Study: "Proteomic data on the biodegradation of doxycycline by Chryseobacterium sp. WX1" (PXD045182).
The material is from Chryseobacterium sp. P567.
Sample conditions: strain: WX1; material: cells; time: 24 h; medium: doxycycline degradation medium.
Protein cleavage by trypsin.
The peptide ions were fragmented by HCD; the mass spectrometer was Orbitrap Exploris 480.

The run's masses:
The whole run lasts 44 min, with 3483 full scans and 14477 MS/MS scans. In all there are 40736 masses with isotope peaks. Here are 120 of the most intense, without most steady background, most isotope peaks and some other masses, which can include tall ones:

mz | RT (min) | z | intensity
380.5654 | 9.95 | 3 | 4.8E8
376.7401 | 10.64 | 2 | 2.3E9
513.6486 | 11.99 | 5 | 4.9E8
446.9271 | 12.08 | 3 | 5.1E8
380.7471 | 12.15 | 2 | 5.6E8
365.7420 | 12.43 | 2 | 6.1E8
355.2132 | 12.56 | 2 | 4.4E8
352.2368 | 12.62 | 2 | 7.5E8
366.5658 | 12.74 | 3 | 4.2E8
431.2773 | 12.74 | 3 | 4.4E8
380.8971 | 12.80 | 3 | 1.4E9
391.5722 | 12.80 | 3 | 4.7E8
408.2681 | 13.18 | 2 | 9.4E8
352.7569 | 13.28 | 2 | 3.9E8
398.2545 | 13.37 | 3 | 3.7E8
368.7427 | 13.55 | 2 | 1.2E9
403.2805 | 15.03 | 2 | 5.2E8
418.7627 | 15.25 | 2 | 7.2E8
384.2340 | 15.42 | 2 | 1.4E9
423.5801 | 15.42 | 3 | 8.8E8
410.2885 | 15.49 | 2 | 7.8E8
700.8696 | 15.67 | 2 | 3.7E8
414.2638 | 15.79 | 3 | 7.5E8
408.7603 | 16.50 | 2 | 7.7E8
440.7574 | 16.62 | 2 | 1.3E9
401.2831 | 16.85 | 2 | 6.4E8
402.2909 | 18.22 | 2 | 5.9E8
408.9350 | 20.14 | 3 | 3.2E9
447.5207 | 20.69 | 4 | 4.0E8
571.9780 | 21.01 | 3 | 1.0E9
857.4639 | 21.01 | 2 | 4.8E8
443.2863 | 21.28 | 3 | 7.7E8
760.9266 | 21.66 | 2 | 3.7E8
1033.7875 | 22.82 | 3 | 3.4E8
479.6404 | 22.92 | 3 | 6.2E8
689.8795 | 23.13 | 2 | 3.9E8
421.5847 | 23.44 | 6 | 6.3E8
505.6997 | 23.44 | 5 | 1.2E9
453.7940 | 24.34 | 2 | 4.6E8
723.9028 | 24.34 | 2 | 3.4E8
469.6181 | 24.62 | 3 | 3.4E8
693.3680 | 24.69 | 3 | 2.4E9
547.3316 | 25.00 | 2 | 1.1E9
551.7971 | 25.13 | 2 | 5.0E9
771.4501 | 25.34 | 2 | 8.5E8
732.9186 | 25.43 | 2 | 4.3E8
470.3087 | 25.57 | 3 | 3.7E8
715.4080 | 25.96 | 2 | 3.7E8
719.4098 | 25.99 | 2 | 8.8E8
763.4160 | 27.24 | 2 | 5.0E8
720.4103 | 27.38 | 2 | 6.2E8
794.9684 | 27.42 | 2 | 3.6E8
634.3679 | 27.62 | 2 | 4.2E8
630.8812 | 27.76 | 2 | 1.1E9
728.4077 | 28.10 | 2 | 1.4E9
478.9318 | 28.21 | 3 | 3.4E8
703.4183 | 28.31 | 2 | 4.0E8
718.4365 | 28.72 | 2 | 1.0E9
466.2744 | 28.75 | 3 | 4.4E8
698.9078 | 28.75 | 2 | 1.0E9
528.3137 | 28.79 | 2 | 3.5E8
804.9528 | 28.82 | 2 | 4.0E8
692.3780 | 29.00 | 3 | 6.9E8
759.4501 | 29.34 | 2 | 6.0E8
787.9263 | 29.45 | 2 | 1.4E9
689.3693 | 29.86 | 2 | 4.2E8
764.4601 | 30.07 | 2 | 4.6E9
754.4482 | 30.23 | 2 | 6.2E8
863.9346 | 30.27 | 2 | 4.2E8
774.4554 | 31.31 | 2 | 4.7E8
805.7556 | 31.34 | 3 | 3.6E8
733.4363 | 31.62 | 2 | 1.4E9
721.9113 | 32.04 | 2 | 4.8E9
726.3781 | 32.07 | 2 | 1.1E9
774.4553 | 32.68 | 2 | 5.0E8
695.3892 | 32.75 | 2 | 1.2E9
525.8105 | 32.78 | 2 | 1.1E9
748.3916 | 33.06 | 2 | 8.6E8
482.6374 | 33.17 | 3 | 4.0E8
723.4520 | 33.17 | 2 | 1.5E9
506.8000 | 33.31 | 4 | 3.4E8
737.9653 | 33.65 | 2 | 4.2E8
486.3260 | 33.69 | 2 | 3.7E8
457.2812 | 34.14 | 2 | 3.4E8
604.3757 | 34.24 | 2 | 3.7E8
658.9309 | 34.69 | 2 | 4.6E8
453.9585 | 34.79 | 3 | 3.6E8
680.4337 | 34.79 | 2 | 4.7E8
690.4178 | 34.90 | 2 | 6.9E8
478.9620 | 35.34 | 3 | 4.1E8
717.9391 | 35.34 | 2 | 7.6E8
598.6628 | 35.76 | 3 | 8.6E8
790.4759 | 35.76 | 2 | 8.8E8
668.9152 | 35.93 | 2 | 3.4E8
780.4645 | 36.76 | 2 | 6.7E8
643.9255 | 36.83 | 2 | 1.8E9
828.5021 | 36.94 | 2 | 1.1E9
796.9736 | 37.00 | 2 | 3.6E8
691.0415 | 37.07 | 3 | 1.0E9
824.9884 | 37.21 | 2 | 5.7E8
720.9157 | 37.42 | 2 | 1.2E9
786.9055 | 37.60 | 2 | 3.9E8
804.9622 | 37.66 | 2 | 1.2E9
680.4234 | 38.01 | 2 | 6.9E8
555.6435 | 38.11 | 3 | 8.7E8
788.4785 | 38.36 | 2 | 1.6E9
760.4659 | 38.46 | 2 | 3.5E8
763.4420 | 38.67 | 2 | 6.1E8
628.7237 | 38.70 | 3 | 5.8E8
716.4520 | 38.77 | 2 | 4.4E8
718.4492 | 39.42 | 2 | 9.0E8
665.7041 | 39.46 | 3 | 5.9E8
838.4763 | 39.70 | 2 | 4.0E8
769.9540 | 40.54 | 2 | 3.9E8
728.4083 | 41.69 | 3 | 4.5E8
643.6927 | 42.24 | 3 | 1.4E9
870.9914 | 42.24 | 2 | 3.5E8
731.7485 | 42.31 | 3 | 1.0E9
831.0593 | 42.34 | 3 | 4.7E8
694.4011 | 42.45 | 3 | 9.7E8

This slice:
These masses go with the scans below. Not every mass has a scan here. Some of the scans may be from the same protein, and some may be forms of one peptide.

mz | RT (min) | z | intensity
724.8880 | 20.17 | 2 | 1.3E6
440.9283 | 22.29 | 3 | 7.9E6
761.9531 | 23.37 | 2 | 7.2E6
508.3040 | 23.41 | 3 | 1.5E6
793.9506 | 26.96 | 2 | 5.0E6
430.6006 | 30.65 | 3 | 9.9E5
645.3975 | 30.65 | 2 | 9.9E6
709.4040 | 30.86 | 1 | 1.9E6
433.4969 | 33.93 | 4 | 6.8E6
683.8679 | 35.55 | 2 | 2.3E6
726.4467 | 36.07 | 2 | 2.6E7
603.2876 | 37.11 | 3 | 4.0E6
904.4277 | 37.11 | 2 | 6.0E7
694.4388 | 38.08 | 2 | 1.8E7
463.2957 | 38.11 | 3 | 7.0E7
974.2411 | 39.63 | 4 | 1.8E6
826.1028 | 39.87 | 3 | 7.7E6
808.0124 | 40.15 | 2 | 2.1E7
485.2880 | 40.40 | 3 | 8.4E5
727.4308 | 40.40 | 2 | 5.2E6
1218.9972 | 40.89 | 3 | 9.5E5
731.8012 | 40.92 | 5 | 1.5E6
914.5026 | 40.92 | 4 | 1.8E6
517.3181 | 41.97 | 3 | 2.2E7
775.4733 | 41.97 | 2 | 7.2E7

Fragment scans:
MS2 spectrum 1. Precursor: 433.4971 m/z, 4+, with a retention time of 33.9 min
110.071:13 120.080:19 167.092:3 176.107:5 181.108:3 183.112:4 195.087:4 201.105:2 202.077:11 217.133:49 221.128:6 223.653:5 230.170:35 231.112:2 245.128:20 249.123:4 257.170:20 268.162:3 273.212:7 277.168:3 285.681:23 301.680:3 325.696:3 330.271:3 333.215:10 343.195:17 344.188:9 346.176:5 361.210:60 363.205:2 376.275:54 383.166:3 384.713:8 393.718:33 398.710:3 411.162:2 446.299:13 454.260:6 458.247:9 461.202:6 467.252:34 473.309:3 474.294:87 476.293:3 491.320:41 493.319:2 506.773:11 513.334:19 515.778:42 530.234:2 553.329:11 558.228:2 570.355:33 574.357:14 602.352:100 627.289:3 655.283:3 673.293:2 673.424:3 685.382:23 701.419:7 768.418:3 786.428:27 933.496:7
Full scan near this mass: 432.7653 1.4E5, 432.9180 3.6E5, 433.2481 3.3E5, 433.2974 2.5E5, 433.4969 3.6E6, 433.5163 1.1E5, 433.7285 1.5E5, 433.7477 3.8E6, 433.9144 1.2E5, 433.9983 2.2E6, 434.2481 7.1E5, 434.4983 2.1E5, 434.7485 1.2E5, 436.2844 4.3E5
Assignments:
mz,ion
376.28,y1
513.33,y2
257.17,y2++
570.36,y3
285.68,y3++
685.38,y4
343.20,y4++
786.43,y5
393.72,y5++
933.50,y6
467.25,y6++
515.78,y7++
344.19,y7+++
361.21,b1
474.29,b2
602.35,b3
701.42,b4
553.33,y3-NH3
277.17,y3-NH3++
768.42,y5-H2O
384.71,y5-H2O++
458.25,y6-H2O++
506.77,y7-H2O++
333.22,a1
446.30,a2
574.36,a3
673.42,a4
167.09,int(GH-CO)
195.09,int(GH)
217.13,int(PF-CO)
221.13,int(FT-CO)
231.11,int(FT-H2O)
245.13,int(PF)
249.12,int(FT)
346.18,int(PFT)
411.16,int(TDGH)
461.20,int(PFTD)
655.28,int(PFTDGH)
110.07,Imm-H
120.08,Imm-F
230.17,cleaved tag
Candidate: (+229.16)-MIQVPFTDGHK(+229.16) 99%
Source protein: Protein translocase subunit SecA (secA, A0A411DSH7, Chryseobacterium indologenes)

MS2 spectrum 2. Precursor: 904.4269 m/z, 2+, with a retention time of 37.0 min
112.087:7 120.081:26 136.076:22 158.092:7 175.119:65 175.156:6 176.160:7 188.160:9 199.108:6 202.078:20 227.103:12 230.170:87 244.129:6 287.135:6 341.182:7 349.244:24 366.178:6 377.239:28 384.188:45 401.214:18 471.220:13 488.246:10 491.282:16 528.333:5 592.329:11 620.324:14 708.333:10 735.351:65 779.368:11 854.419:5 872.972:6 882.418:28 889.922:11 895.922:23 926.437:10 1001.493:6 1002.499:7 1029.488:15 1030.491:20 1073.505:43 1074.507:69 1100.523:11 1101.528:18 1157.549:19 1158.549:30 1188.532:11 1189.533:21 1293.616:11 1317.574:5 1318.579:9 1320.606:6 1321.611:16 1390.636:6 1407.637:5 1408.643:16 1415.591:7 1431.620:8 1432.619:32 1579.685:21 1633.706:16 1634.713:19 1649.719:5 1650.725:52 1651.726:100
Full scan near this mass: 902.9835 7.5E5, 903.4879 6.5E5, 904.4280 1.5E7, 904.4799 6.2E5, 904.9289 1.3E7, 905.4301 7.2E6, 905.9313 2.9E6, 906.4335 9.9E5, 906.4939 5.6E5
Assignments:
mz,ion
175.12,y1
401.21,y3
488.25,y4
708.33,y6
779.37,y7
926.44,y8
1073.51,y9
1188.53,y10
1317.57,y11
1431.62,y12
377.24,b1
491.28,b2
620.32,b3
735.35,b4
882.42,b5
1029.49,b6
1100.52,b7
1157.55,b8
1320.61,b9
1407.64,b10
158.09,y1-NH3
287.14,y2-NH3
384.19,y3-NH3
471.22,y4-NH3
349.24,a1
592.33,a3
854.42,a5
1001.49,a6
895.92,precursor-NH3++
199.11,int(PE-CO)
227.10,int(PE)
112.09,Imm-R-NH3
120.08,Imm-F
136.08,Imm-Y
230.17,cleaved tag
Candidate: (+229.16)-FNEDFFAGYSPER 99%
Source protein: Nucleotide sugar dehydrogenase (EU348_16750, A0A411DQT2, Chryseobacterium indologenes)

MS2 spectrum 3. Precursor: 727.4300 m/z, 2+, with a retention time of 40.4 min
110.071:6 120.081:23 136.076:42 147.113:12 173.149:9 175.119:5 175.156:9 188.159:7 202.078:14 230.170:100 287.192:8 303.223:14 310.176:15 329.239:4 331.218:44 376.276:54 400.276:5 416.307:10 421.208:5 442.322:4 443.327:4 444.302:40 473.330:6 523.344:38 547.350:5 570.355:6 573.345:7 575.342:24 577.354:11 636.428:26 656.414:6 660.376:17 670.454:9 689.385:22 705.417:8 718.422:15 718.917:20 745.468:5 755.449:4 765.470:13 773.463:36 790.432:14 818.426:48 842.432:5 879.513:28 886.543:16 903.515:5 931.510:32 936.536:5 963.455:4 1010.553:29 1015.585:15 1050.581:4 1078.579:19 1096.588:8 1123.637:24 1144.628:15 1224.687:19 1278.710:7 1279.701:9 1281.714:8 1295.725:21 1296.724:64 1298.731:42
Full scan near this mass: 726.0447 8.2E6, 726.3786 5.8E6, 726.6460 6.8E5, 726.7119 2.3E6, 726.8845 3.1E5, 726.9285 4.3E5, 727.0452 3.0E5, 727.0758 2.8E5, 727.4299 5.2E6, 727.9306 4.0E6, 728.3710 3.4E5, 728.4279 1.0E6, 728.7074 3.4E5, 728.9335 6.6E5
Assignments:
mz,ion
376.28,y1
523.34,y2
636.43,y3
765.47,y4
879.51,y5
1010.55,y6
1123.64,y7
331.22,b1
444.30,b2
575.34,b3
689.39,b4
818.43,b5
931.51,b6
1078.58,b7
303.22,a1
416.31,a2
547.35,a3
790.43,a5
903.52,a6
1050.58,a7
718.42,precursor-H2O++
718.92,precursor-NH3++
120.08,Imm-F
230.17,cleaved tag
Candidate: (+229.16)-TLMNELFK(+229.16) 99%
Source protein: DUF1800 domain-containing protein (EU348_16215, A0A411DQI0, Chryseobacterium indologenes)

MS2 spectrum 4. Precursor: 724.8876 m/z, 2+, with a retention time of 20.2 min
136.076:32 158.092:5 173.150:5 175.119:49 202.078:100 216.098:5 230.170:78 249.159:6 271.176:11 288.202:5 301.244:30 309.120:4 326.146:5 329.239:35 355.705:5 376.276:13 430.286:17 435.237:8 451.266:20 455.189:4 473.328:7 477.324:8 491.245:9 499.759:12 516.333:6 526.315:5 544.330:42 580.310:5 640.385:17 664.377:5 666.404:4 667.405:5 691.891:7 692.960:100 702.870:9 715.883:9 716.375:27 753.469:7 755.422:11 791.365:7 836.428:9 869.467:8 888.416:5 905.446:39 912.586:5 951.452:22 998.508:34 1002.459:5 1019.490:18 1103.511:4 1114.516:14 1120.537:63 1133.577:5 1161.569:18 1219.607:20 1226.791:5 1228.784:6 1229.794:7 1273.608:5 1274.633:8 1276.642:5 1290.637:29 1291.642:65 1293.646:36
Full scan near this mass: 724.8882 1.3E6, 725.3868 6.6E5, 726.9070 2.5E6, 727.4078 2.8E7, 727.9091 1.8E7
Assignments:
mz,ion
175.12,y1
288.20,y2
451.27,y3
580.31,y4
905.45,y7
1019.49,y8
1120.54,y9
329.24,b1
430.29,b2
544.33,b3
755.42,b5
869.47,b6
998.51,b7
1161.57,b8
158.09,y1-NH3
271.18,y2-NH3
791.37,y6-NH3
888.42,y7-NH3
1002.46,y8-NH3
1103.51,y9-NH3
526.32,b3-H2O
301.24,a1
516.33,a3
1133.58,a8
715.88,precursor-H2O++
716.38,precursor-NH3++
216.10,int(TN)
326.15,int(NPN)
455.19,int(PNNE)
136.08,Imm-Y
230.17,cleaved tag
Candidate: (+229.16)-VTNPNNEYIR 99%
Source protein: Efflux RND transporter periplasmic adaptor subunit (EU348_05145, A0A411DJS4, Chryseobacterium indologenes)

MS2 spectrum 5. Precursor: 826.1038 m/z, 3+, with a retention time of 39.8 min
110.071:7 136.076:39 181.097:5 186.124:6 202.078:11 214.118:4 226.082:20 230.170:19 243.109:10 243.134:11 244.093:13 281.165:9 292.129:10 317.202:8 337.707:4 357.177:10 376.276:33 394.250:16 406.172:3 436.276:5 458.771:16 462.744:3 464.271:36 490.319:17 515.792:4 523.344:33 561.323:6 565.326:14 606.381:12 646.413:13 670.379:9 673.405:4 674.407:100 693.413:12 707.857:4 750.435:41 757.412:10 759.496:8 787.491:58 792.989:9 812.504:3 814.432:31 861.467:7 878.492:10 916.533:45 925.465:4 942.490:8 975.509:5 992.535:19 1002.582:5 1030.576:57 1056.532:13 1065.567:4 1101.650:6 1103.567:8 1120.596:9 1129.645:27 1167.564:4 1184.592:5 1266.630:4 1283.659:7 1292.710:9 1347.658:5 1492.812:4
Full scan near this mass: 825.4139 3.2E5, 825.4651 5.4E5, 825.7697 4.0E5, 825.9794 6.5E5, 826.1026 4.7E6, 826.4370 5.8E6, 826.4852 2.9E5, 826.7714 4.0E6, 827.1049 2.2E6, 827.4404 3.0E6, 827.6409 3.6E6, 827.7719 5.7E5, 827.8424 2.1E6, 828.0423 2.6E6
Assignments:
mz,ion
376.28,y1
523.34,y2
670.38,y3
757.41,y4
814.43,y5
942.49,y6
1056.53,y7
1184.59,y8
1347.66,y9
317.20,b1
464.27,b2
561.32,b3
674.41,b4
787.49,b5
916.53,b6
1030.58,b7
1129.65,b8
1292.71,b9
606.38,y3-CH4SO
693.41,y4-CH4SO
750.44,y5-CH4SO
878.49,y6-CH4SO
925.47,y6-NH3
462.74,y6-H2O++
992.54,y7-CH4SO
1120.60,y8-CH4SO
1167.56,y8-NH3
1283.66,y9-CH4SO
436.28,a2
646.41,a4
759.50,a5
1002.58,a7
1101.65,a8
186.12,int(NV-CO)
214.12,int(NV)
226.08,int(EN-H2O)
243.11,int(QN)
243.13,int(IE)
244.09,int(EN)
292.13,int(YQ)
357.18,int(IEN)
406.17,int(YQN)
136.08,Imm-Y
230.17,cleaved tag
Candidate: (+229.16)-SFPIIENVYQNQGSM(+15.99)FK(+229.16) 99%
Source protein: Protein translocase subunit SecA (secA, A0A411DSH7, Chryseobacterium indologenes)

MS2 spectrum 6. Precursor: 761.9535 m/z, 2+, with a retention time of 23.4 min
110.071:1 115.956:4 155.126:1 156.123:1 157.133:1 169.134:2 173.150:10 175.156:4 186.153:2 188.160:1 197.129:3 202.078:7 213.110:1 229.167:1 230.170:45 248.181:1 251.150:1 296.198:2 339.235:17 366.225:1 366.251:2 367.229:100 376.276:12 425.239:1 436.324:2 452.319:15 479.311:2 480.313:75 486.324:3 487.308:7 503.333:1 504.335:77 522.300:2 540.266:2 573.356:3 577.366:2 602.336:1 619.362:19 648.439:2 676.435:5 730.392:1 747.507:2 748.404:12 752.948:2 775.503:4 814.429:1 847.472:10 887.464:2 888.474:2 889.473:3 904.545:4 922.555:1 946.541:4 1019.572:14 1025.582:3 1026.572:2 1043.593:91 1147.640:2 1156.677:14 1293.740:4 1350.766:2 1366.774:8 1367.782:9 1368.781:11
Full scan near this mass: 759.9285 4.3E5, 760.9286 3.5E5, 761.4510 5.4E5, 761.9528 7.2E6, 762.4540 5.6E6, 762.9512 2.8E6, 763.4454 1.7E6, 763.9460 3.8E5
Assignments:
mz,ion
376.28,y1
504.34,y2
619.36,y3
748.40,y4
847.47,y5
946.54,y6
1043.59,y7
522.30,y7++
1156.68,y8
367.23,b1
480.31,b2
577.37,b3
676.44,b4
775.50,b5
904.55,b6
1019.57,b7
1147.64,b8
486.32,y2-H2O
487.31,y2-NH3
602.34,y3-NH3
730.39,y4-H2O
1025.58,y7-H2O
1026.57,y7-NH3
339.24,a1
452.32,a2
648.44,a4
747.51,a5
752.95,precursor-H2O++
169.13,int(PV-CO)
197.13,int(PV)
296.20,int(PVV)
425.24,int(PVVE)
540.27,int(PVVEN(+0.98))
110.07,Imm-H
230.17,cleaved tag
Candidate: (+229.16)-HIPVVEN(+0.98)QK(+229.16) 99%
Source protein: CBS domain-containing protein (EU348_01205, A0A411DHM5, Chryseobacterium indologenes)

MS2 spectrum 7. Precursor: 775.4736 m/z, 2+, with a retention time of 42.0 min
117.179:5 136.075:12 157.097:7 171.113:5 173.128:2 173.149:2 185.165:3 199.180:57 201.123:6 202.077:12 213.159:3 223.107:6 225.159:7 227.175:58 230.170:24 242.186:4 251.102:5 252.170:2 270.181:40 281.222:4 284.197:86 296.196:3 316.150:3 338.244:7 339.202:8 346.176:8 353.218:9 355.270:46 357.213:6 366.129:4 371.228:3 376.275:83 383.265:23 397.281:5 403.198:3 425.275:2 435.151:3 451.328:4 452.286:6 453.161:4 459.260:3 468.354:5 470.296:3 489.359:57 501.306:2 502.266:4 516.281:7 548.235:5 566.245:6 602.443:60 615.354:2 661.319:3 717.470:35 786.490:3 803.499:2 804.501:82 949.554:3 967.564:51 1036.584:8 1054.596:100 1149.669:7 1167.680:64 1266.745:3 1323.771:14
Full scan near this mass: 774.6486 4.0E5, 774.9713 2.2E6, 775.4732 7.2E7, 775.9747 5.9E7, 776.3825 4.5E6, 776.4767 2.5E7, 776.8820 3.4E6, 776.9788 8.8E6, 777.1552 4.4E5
Assignments:
mz,ion
376.28,y1
489.36,y2
602.44,y3
717.47,y4
804.50,y5
967.56,y6
1054.60,y7
1167.68,y8
1266.75,y9
1323.77,y10
227.18,b2
284.20,b3
383.27,b4
786.49,y5-H2O
949.55,y6-H2O
1036.58,y7-H2O
1149.67,y8-H2O
199.18,a2
355.27,a4
157.10,int(GV)
171.11,int(LG)
173.13,int(LS-CO)
185.17,int(VL-CO)
201.12,int(LS)
213.16,int(VL)
223.11,int(SY-CO)
251.10,int(SY)
270.18,int(LGV)
316.15,int(SDL)
357.21,int(GVLS)
366.13,int(YSD)
453.16,int(SYSD)
136.08,Imm-Y
230.17,cleaved tag
Candidate: LLGVLSYSDLLK(+229.16) 99%
Source protein: CBS domain-containing protein (EU348_01205, A0A411DHM5, Chryseobacterium indologenes)

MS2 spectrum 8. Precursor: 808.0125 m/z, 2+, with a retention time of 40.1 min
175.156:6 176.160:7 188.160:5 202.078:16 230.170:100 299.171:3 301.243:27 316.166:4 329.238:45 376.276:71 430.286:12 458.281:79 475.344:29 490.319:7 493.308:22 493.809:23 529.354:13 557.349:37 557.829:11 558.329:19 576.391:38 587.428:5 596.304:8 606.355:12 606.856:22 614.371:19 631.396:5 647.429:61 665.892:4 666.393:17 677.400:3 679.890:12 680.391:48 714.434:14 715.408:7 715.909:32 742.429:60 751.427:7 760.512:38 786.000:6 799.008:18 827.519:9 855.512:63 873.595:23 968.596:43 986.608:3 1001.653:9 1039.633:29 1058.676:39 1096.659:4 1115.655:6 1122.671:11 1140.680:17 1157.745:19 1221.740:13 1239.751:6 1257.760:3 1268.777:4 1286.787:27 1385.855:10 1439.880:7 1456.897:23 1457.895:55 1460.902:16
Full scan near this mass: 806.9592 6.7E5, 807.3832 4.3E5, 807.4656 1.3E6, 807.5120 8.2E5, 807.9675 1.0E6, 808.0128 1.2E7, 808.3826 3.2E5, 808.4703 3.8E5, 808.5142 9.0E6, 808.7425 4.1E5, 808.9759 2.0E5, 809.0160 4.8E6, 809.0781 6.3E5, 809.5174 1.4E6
Assignments:
mz,ion
376.28,y1
475.34,y2
576.39,y3
647.43,y4
760.51,y5
873.60,y6
1001.65,y7
1058.68,y8
1157.75,y9
1286.79,y10
329.24,b1
458.28,b2
557.35,b3
614.37,b4
742.43,b5
855.51,b6
968.60,b7
1039.63,b8
1140.68,b9
1239.75,b10
1268.78,y10-H2O
1122.67,b9-H2O
1221.74,b10-H2O
301.24,a1
430.29,a2
529.35,a3
714.43,a5
827.52,a6
799.01,precursor-H2O++
299.17,int(GQL)
230.17,cleaved tag
Candidate: (+229.16)-VEVGQLIATVK(+229.16) 99%
Source protein: Efflux RND transporter periplasmic adaptor subunit (EU348_05145, A0A411DJS4, Chryseobacterium indologenes)

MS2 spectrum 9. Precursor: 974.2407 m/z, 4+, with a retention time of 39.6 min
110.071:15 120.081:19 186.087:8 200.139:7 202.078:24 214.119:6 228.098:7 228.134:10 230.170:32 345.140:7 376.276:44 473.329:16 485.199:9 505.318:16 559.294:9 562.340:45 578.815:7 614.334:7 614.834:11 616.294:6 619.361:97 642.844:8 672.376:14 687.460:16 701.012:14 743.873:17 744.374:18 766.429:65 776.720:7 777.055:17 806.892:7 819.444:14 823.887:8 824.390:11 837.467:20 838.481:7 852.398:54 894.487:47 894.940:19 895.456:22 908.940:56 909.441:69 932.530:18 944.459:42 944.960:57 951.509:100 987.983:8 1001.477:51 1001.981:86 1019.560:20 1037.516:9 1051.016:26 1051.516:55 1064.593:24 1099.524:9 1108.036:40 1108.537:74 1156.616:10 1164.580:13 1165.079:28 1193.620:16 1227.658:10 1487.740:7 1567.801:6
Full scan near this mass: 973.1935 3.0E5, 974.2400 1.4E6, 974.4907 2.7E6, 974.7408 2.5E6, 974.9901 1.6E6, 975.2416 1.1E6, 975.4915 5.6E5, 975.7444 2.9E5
Assignments:
mz,ion
376.28,y1
505.32,y2
562.34,y3
619.36,y4
766.43,y5
837.47,y6
894.49,y7
951.51,y8
1064.59,y9
559.29,b3
672.38,b4
819.44,b5
932.53,b6
1019.56,b7
1156.62,b8
578.82,b8++
1227.66,b9
614.33,b9++
642.84,b10++
743.87,b12++
823.89,b13++
852.40,b14++
908.94,b15++
944.46,b16++
1001.48,b17++
1051.02,b18++
1108.04,b19++
1164.58,b20++
1099.52,b19-NH3++
186.09,int(AN)
200.14,int(NI-CO)
214.12,int(NV)
228.13,int(NI)
345.14,int(SGAE)
110.07,Imm-H
120.08,Imm-F
230.17,cleaved tag
744.37,b12++ isotope
824.39,b13++ isotope
909.44,b15++ isotope
944.96,b16++ isotope
1001.98,b17++ isotope
1051.52,b18++ isotope
1108.54,b19++ isotope
1165.08,b20++ isotope
Candidate: (+229.16)-EAELFLSHAGSDC(+57.02)GIANVNIGTSGAEIGGAFGGEK(+229.16) 99%
Source protein: aldehyde dehydrogenase (NAD(+)) (EU348_22115, A0A411DTN4, Chryseobacterium indologenes)

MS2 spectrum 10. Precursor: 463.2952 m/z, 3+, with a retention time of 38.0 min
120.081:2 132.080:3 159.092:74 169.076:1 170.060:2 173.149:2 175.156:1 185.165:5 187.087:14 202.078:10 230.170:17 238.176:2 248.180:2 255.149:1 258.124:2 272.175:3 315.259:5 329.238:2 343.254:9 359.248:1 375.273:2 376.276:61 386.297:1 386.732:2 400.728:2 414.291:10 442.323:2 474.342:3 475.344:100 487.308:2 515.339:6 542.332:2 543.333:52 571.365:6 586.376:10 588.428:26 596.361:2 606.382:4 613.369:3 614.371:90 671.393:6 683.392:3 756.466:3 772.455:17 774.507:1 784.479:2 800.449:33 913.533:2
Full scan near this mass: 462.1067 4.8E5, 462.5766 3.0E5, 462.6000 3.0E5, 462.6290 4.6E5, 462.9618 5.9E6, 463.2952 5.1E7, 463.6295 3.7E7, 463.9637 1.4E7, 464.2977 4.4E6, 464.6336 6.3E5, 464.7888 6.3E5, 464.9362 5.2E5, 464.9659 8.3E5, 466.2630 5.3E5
Assignments:
mz,ion
376.28,y1
475.34,y2
238.18,y2++
588.43,y3
774.51,y4
343.25,b1
414.29,b2
543.33,b3
614.37,b4
800.45,b5
913.53,b6
359.25,y1-NH3
596.36,b4-H2O
315.26,a1
386.30,a2
515.34,a3
586.38,a4
772.46,a5
258.12,int(AW)
159.09,Imm-W
230.17,cleaved tag
Candidate: (+229.16)-IAEAWIVK(+229.16) 99%
Source protein: Hemin-degrading factor (EU348_08910, A0A411DLP5, Chryseobacterium indologenes)

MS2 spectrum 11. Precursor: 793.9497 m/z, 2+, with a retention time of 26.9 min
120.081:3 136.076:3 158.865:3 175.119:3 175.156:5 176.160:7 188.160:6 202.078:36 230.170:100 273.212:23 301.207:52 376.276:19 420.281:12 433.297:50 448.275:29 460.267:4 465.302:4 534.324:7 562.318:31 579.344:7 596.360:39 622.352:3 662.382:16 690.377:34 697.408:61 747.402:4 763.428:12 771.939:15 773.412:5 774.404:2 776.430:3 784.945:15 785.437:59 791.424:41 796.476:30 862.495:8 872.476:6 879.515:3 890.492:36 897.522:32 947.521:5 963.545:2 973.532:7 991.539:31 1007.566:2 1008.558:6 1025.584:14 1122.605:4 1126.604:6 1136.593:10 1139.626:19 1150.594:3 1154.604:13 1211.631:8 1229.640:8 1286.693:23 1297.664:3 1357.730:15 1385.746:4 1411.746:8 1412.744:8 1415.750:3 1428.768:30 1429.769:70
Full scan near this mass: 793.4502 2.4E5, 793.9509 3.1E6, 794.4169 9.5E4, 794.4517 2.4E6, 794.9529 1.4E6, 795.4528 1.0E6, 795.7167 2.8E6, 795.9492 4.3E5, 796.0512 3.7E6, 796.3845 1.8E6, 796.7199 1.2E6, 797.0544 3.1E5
Assignments:
mz,ion
376.28,y1
433.30,y2
596.36,y3
697.41,y4
796.48,y5
897.52,y6
1025.58,y7
1139.63,y8
1286.69,y9
301.21,b1
448.28,b2
562.32,b3
690.38,b4
791.42,b5
890.49,b6
991.54,b7
1154.60,b8
1211.63,b9
879.52,y6-H2O
1007.57,y7-H2O
1008.56,y7-NH3
1122.61,y8-NH3
773.41,b5-H2O
774.40,b5-NH3
872.48,b6-H2O
973.53,b7-H2O
1136.59,b8-H2O
273.21,a1
420.28,a2
534.32,a3
662.38,a4
763.43,a5
862.50,a6
963.55,a7
1126.60,a8
784.95,precursor-H2O++
785.44,precursor-NH3++
120.08,Imm-F
136.08,Imm-Y
230.17,cleaved tag
Candidate: (+229.16)-AFNQTVTYGK(+229.16) 99%
Source protein: DNA polymerase III subunit delta (holA, A0A411DKW2, Chryseobacterium indologenes)

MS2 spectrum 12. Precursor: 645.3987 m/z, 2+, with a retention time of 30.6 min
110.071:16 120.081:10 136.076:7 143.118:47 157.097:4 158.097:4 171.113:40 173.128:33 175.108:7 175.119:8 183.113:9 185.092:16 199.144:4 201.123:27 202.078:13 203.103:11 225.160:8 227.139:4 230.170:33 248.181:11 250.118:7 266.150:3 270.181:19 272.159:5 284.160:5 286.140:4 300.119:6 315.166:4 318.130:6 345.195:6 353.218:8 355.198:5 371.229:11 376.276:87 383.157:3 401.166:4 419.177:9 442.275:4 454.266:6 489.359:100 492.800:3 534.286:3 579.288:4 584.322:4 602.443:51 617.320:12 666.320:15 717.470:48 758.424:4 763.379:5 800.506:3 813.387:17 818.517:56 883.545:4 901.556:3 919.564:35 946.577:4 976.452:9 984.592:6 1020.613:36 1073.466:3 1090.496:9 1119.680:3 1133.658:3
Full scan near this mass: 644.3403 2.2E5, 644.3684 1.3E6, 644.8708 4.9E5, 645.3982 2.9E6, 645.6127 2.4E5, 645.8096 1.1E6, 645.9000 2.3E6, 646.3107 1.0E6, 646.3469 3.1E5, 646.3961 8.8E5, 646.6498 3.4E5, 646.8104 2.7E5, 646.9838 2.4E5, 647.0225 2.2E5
Assignments:
mz,ion
376.28,y1
489.36,y2
602.44,y3
717.47,y4
818.52,y5
919.56,y6
1020.61,y7
1119.68,y8
171.11,b2
270.18,b3
371.23,b4
800.51,y5-H2O
901.56,y6-H2O
353.22,b4-H2O
454.27,b5-H2O
143.12,a2
173.13,int(VT-CO)
175.11,int(TT-CO)
183.11,int(VT-H2O)
185.09,int(TT-H2O)
201.12,int(VT)
203.10,int(TT)
300.12,int(TTD-H2O)
318.13,int(TTD)
419.18,int(TTTD)
230.17,cleaved tag
Candidate: GIVTTTDILK(+229.16) 99%
Source protein: CBS domain-containing protein (EU348_01205, A0A411DHM5, Chryseobacterium indologenes)

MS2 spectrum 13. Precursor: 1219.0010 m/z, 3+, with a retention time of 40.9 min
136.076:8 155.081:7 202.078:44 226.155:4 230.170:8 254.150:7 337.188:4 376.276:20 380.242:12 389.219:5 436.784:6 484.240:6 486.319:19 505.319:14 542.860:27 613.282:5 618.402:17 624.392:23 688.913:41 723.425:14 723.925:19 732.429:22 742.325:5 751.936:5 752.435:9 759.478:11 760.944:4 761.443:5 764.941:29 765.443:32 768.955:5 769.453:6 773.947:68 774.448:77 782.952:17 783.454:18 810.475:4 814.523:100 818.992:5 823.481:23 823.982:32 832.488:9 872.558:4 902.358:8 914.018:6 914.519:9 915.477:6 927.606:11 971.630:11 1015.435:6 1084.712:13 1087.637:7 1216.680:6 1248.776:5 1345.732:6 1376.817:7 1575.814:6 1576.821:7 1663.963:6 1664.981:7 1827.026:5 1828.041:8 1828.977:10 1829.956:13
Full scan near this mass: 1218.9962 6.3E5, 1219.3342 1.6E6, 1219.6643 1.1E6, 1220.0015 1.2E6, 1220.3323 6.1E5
Assignments:
mz,ion
376.28,y1
505.32,y2
618.40,y3
814.52,y5
927.61,y6
1087.64,y7
1216.68,y8
1345.73,y9
1575.81,y11
759.48,b3
380.24,b3++
872.56,b4
436.78,b4++
971.63,b5
486.32,b5++
1084.71,b6
542.86,b6++
624.39,b7++
1376.82,b8
688.91,b8++
732.43,b9++
782.95,b10++
1663.96,b11
832.49,b11++
1827.03,b12
914.02,b12++
723.43,b9-H2O++
773.95,b10-H2O++
823.48,b11-H2O++
155.08,int(PG)
254.15,int(PGV)
484.24,int(PGVTE)
613.28,int(PGVTEE)
136.08,Imm-Y
230.17,cleaved tag
723.93,b9-H2O++ isotope
774.45,b10-H2O++ isotope
783.45,b10++ isotope
823.98,b11-H2O++ isotope
914.52,b12++ isotope
1576.82,y11 isotope
1828.04,b12 isotope
Candidate: (+229.16)-K(+229.16)GDIVIYESTVYPGVTEEEC(+57.02)IPVLEK(+229.16) 99%
Source protein: Nucleotide sugar dehydrogenase (EU348_16750, A0A411DQT2, Chryseobacterium indologenes)

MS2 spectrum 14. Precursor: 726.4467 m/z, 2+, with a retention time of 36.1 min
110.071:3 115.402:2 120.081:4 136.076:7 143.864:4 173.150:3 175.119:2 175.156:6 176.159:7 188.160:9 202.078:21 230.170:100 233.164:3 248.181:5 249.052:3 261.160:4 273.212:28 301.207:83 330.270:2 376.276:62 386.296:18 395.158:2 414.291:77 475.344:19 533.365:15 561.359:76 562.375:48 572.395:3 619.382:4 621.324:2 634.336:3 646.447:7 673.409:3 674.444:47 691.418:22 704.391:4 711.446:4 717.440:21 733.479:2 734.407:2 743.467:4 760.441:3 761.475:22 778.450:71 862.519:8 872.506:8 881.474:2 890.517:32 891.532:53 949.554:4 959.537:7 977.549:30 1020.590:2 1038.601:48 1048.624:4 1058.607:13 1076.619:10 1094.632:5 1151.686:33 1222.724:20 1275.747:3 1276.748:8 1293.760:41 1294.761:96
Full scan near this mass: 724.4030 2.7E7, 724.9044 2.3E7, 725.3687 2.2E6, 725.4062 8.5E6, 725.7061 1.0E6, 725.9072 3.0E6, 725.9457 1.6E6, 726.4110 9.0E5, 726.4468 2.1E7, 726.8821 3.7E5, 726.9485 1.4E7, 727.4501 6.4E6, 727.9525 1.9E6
Assignments:
mz,ion
376.28,y1
475.34,y2
562.38,y3
691.42,y4
778.45,y5
891.53,y6
1038.60,y7
1151.69,y8
301.21,b1
414.29,b2
561.36,b3
674.44,b4
761.48,b5
890.52,b6
977.55,b7
1076.62,b8
673.41,y4-H2O
760.44,y5-H2O
1020.59,y7-H2O
743.47,b5-H2O
872.51,b6-H2O
959.54,b7-H2O
1058.61,b8-H2O
273.21,a1
386.30,a2
533.37,a3
646.45,a4
733.48,a5
862.52,a6
949.55,a7
1048.62,a8
717.44,precursor-H2O++
233.16,int(LF-CO)
261.16,int(LF)
120.08,Imm-F
230.17,cleaved tag
Candidate: (+229.16)-ALFLSESVK(+229.16) 99%
Source protein: DNA polymerase III subunit delta (holA, A0A411DKW2, Chryseobacterium indologenes)

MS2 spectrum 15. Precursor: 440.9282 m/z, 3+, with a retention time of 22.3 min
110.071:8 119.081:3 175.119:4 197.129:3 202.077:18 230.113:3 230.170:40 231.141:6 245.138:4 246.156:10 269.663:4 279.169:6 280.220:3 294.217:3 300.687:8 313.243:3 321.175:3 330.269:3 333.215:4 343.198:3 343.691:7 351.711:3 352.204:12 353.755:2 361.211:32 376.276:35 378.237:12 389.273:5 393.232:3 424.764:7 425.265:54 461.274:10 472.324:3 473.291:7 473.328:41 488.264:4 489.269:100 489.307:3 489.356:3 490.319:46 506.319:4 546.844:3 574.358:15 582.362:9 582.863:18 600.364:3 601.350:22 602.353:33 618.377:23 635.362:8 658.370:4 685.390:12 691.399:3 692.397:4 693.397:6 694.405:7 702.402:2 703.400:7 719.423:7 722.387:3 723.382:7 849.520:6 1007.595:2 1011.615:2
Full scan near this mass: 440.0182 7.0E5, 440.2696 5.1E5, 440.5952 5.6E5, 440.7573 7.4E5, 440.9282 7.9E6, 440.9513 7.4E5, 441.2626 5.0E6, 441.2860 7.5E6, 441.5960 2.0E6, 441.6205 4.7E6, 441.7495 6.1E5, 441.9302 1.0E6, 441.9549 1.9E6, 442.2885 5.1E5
Assignments:
mz,ion
376.28,y1
490.32,y2
618.38,y3
719.42,y4
361.21,b1
489.27,b2
602.35,b3
703.40,b4
473.29,y2-NH3
600.36,y3-H2O
601.35,y3-NH3
702.40,y4-NH3
685.39,b4-H2O
333.22,a1
461.27,a2
574.36,a3
230.11,int(TQ)
343.20,int(QIT)
230.17,cleaved tag
Candidate: (+229.16)-MQITQNK(+229.16) 99%
Source protein: TolC family protein (EU348_02915, A0A411DII2, Chryseobacterium indologenes)

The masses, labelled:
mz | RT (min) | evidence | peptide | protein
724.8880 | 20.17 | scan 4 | (+229.16)-VTNPNNEYIR | Efflux RND transporter periplasmic adaptor subunit (A0A411DJS4)
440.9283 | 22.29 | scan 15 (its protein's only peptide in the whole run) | (+229.16)-MQITQNK(+229.16) | TolC family protein (A0A411DII2) (rests on one peptide)
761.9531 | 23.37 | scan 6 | (+229.16)-HIPVVEN(+0.98)QK(+229.16) | CBS domain-containing protein (A0A411DHM5)
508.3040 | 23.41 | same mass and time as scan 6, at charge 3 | (+229.16)-HIPVVEN(+0.98)QK(+229.16) | CBS domain-containing protein (A0A411DHM5)
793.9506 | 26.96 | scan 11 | (+229.16)-AFNQTVTYGK(+229.16) | holA
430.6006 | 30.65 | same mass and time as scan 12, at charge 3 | GIVTTTDILK(+229.16) | CBS domain-containing protein (A0A411DHM5)
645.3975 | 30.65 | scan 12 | GIVTTTDILK(+229.16) | CBS domain-containing protein (A0A411DHM5)
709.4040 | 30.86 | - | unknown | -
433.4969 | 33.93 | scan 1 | (+229.16)-MIQVPFTDGHK(+229.16) | secA
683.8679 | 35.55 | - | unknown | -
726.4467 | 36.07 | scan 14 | (+229.16)-ALFLSESVK(+229.16) | holA
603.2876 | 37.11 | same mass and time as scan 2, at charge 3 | (+229.16)-FNEDFFAGYSPER | Nucleotide sugar dehydrogenase (A0A411DQT2)
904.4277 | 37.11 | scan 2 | (+229.16)-FNEDFFAGYSPER | Nucleotide sugar dehydrogenase (A0A411DQT2)
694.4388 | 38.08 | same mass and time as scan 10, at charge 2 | (+229.16)-IAEAWIVK(+229.16) | Hemin-degrading factor (A0A411DLP5)
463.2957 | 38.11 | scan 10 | (+229.16)-IAEAWIVK(+229.16) | Hemin-degrading factor (A0A411DLP5)
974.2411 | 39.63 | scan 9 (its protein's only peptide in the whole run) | (+229.16)-EAELFLSHAGSDC(+57.02)GIANVNIGTSGAEIGGAFGGEK(+229.16) | aldehyde dehydrogenase (NAD(+)) (A0A411DTN4) (rests on one peptide)
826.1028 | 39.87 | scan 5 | (+229.16)-SFPIIENVYQNQGSM(+15.99)FK(+229.16) | secA
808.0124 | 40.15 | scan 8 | (+229.16)-VEVGQLIATVK(+229.16) | Efflux RND transporter periplasmic adaptor subunit (A0A411DJS4)
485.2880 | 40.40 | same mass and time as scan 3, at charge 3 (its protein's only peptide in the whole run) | (+229.16)-TLMNELFK(+229.16) | DUF1800 domain-containing protein (A0A411DQI0) (rests on one peptide)
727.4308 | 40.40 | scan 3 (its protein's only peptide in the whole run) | (+229.16)-TLMNELFK(+229.16) | DUF1800 domain-containing protein (A0A411DQI0) (rests on one peptide)
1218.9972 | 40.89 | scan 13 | (+229.16)-K(+229.16)GDIVIYESTVYPGVTEEEC(+57.02)IPVLEK(+229.16) | Nucleotide sugar dehydrogenase (A0A411DQT2)
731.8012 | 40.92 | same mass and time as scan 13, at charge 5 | (+229.16)-K(+229.16)GDIVIYESTVYPGVTEEEC(+57.02)IPVLEK(+229.16) | Nucleotide sugar dehydrogenase (A0A411DQT2)
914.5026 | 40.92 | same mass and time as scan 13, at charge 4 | (+229.16)-K(+229.16)GDIVIYESTVYPGVTEEEC(+57.02)IPVLEK(+229.16) | Nucleotide sugar dehydrogenase (A0A411DQT2)
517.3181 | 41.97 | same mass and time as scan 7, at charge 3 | LLGVLSYSDLLK(+229.16) | CBS domain-containing protein (A0A411DHM5)
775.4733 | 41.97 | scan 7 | LLGVLSYSDLLK(+229.16) | CBS domain-containing protein (A0A411DHM5)

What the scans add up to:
- Scans 1 and 5: 2 peptides of Protein translocase subunit SecA (secA, A0A411DSH7, Chryseobacterium indologenes). These scans cover residues 903-930 of its 1024 residues.
- Scans 2 and 13: 2 peptides of Nucleotide sugar dehydrogenase (EU348_16750, A0A411DQT2, Chryseobacterium indologenes). These scans cover residues 121-146 and 152-164 of its 431 residues.
- Scans 4 and 8: 2 peptides of Efflux RND transporter periplasmic adaptor subunit (EU348_05145, A0A411DJS4, Chryseobacterium indologenes). These scans cover residues 90-100 and 300-309 of its 405 residues.
- Scans 6, 7 and 12: 3 peptides of CBS domain-containing protein (EU348_01205, A0A411DHM5, Chryseobacterium indologenes). These scans cover residues 38-58 and 127-136 of its 142 residues.
- Scans 11 and 14: 2 peptides of DNA polymerase III subunit delta (holA, A0A411DKW2, Chryseobacterium indologenes). These scans cover residues 48-57 and 135-143 of its 345 residues.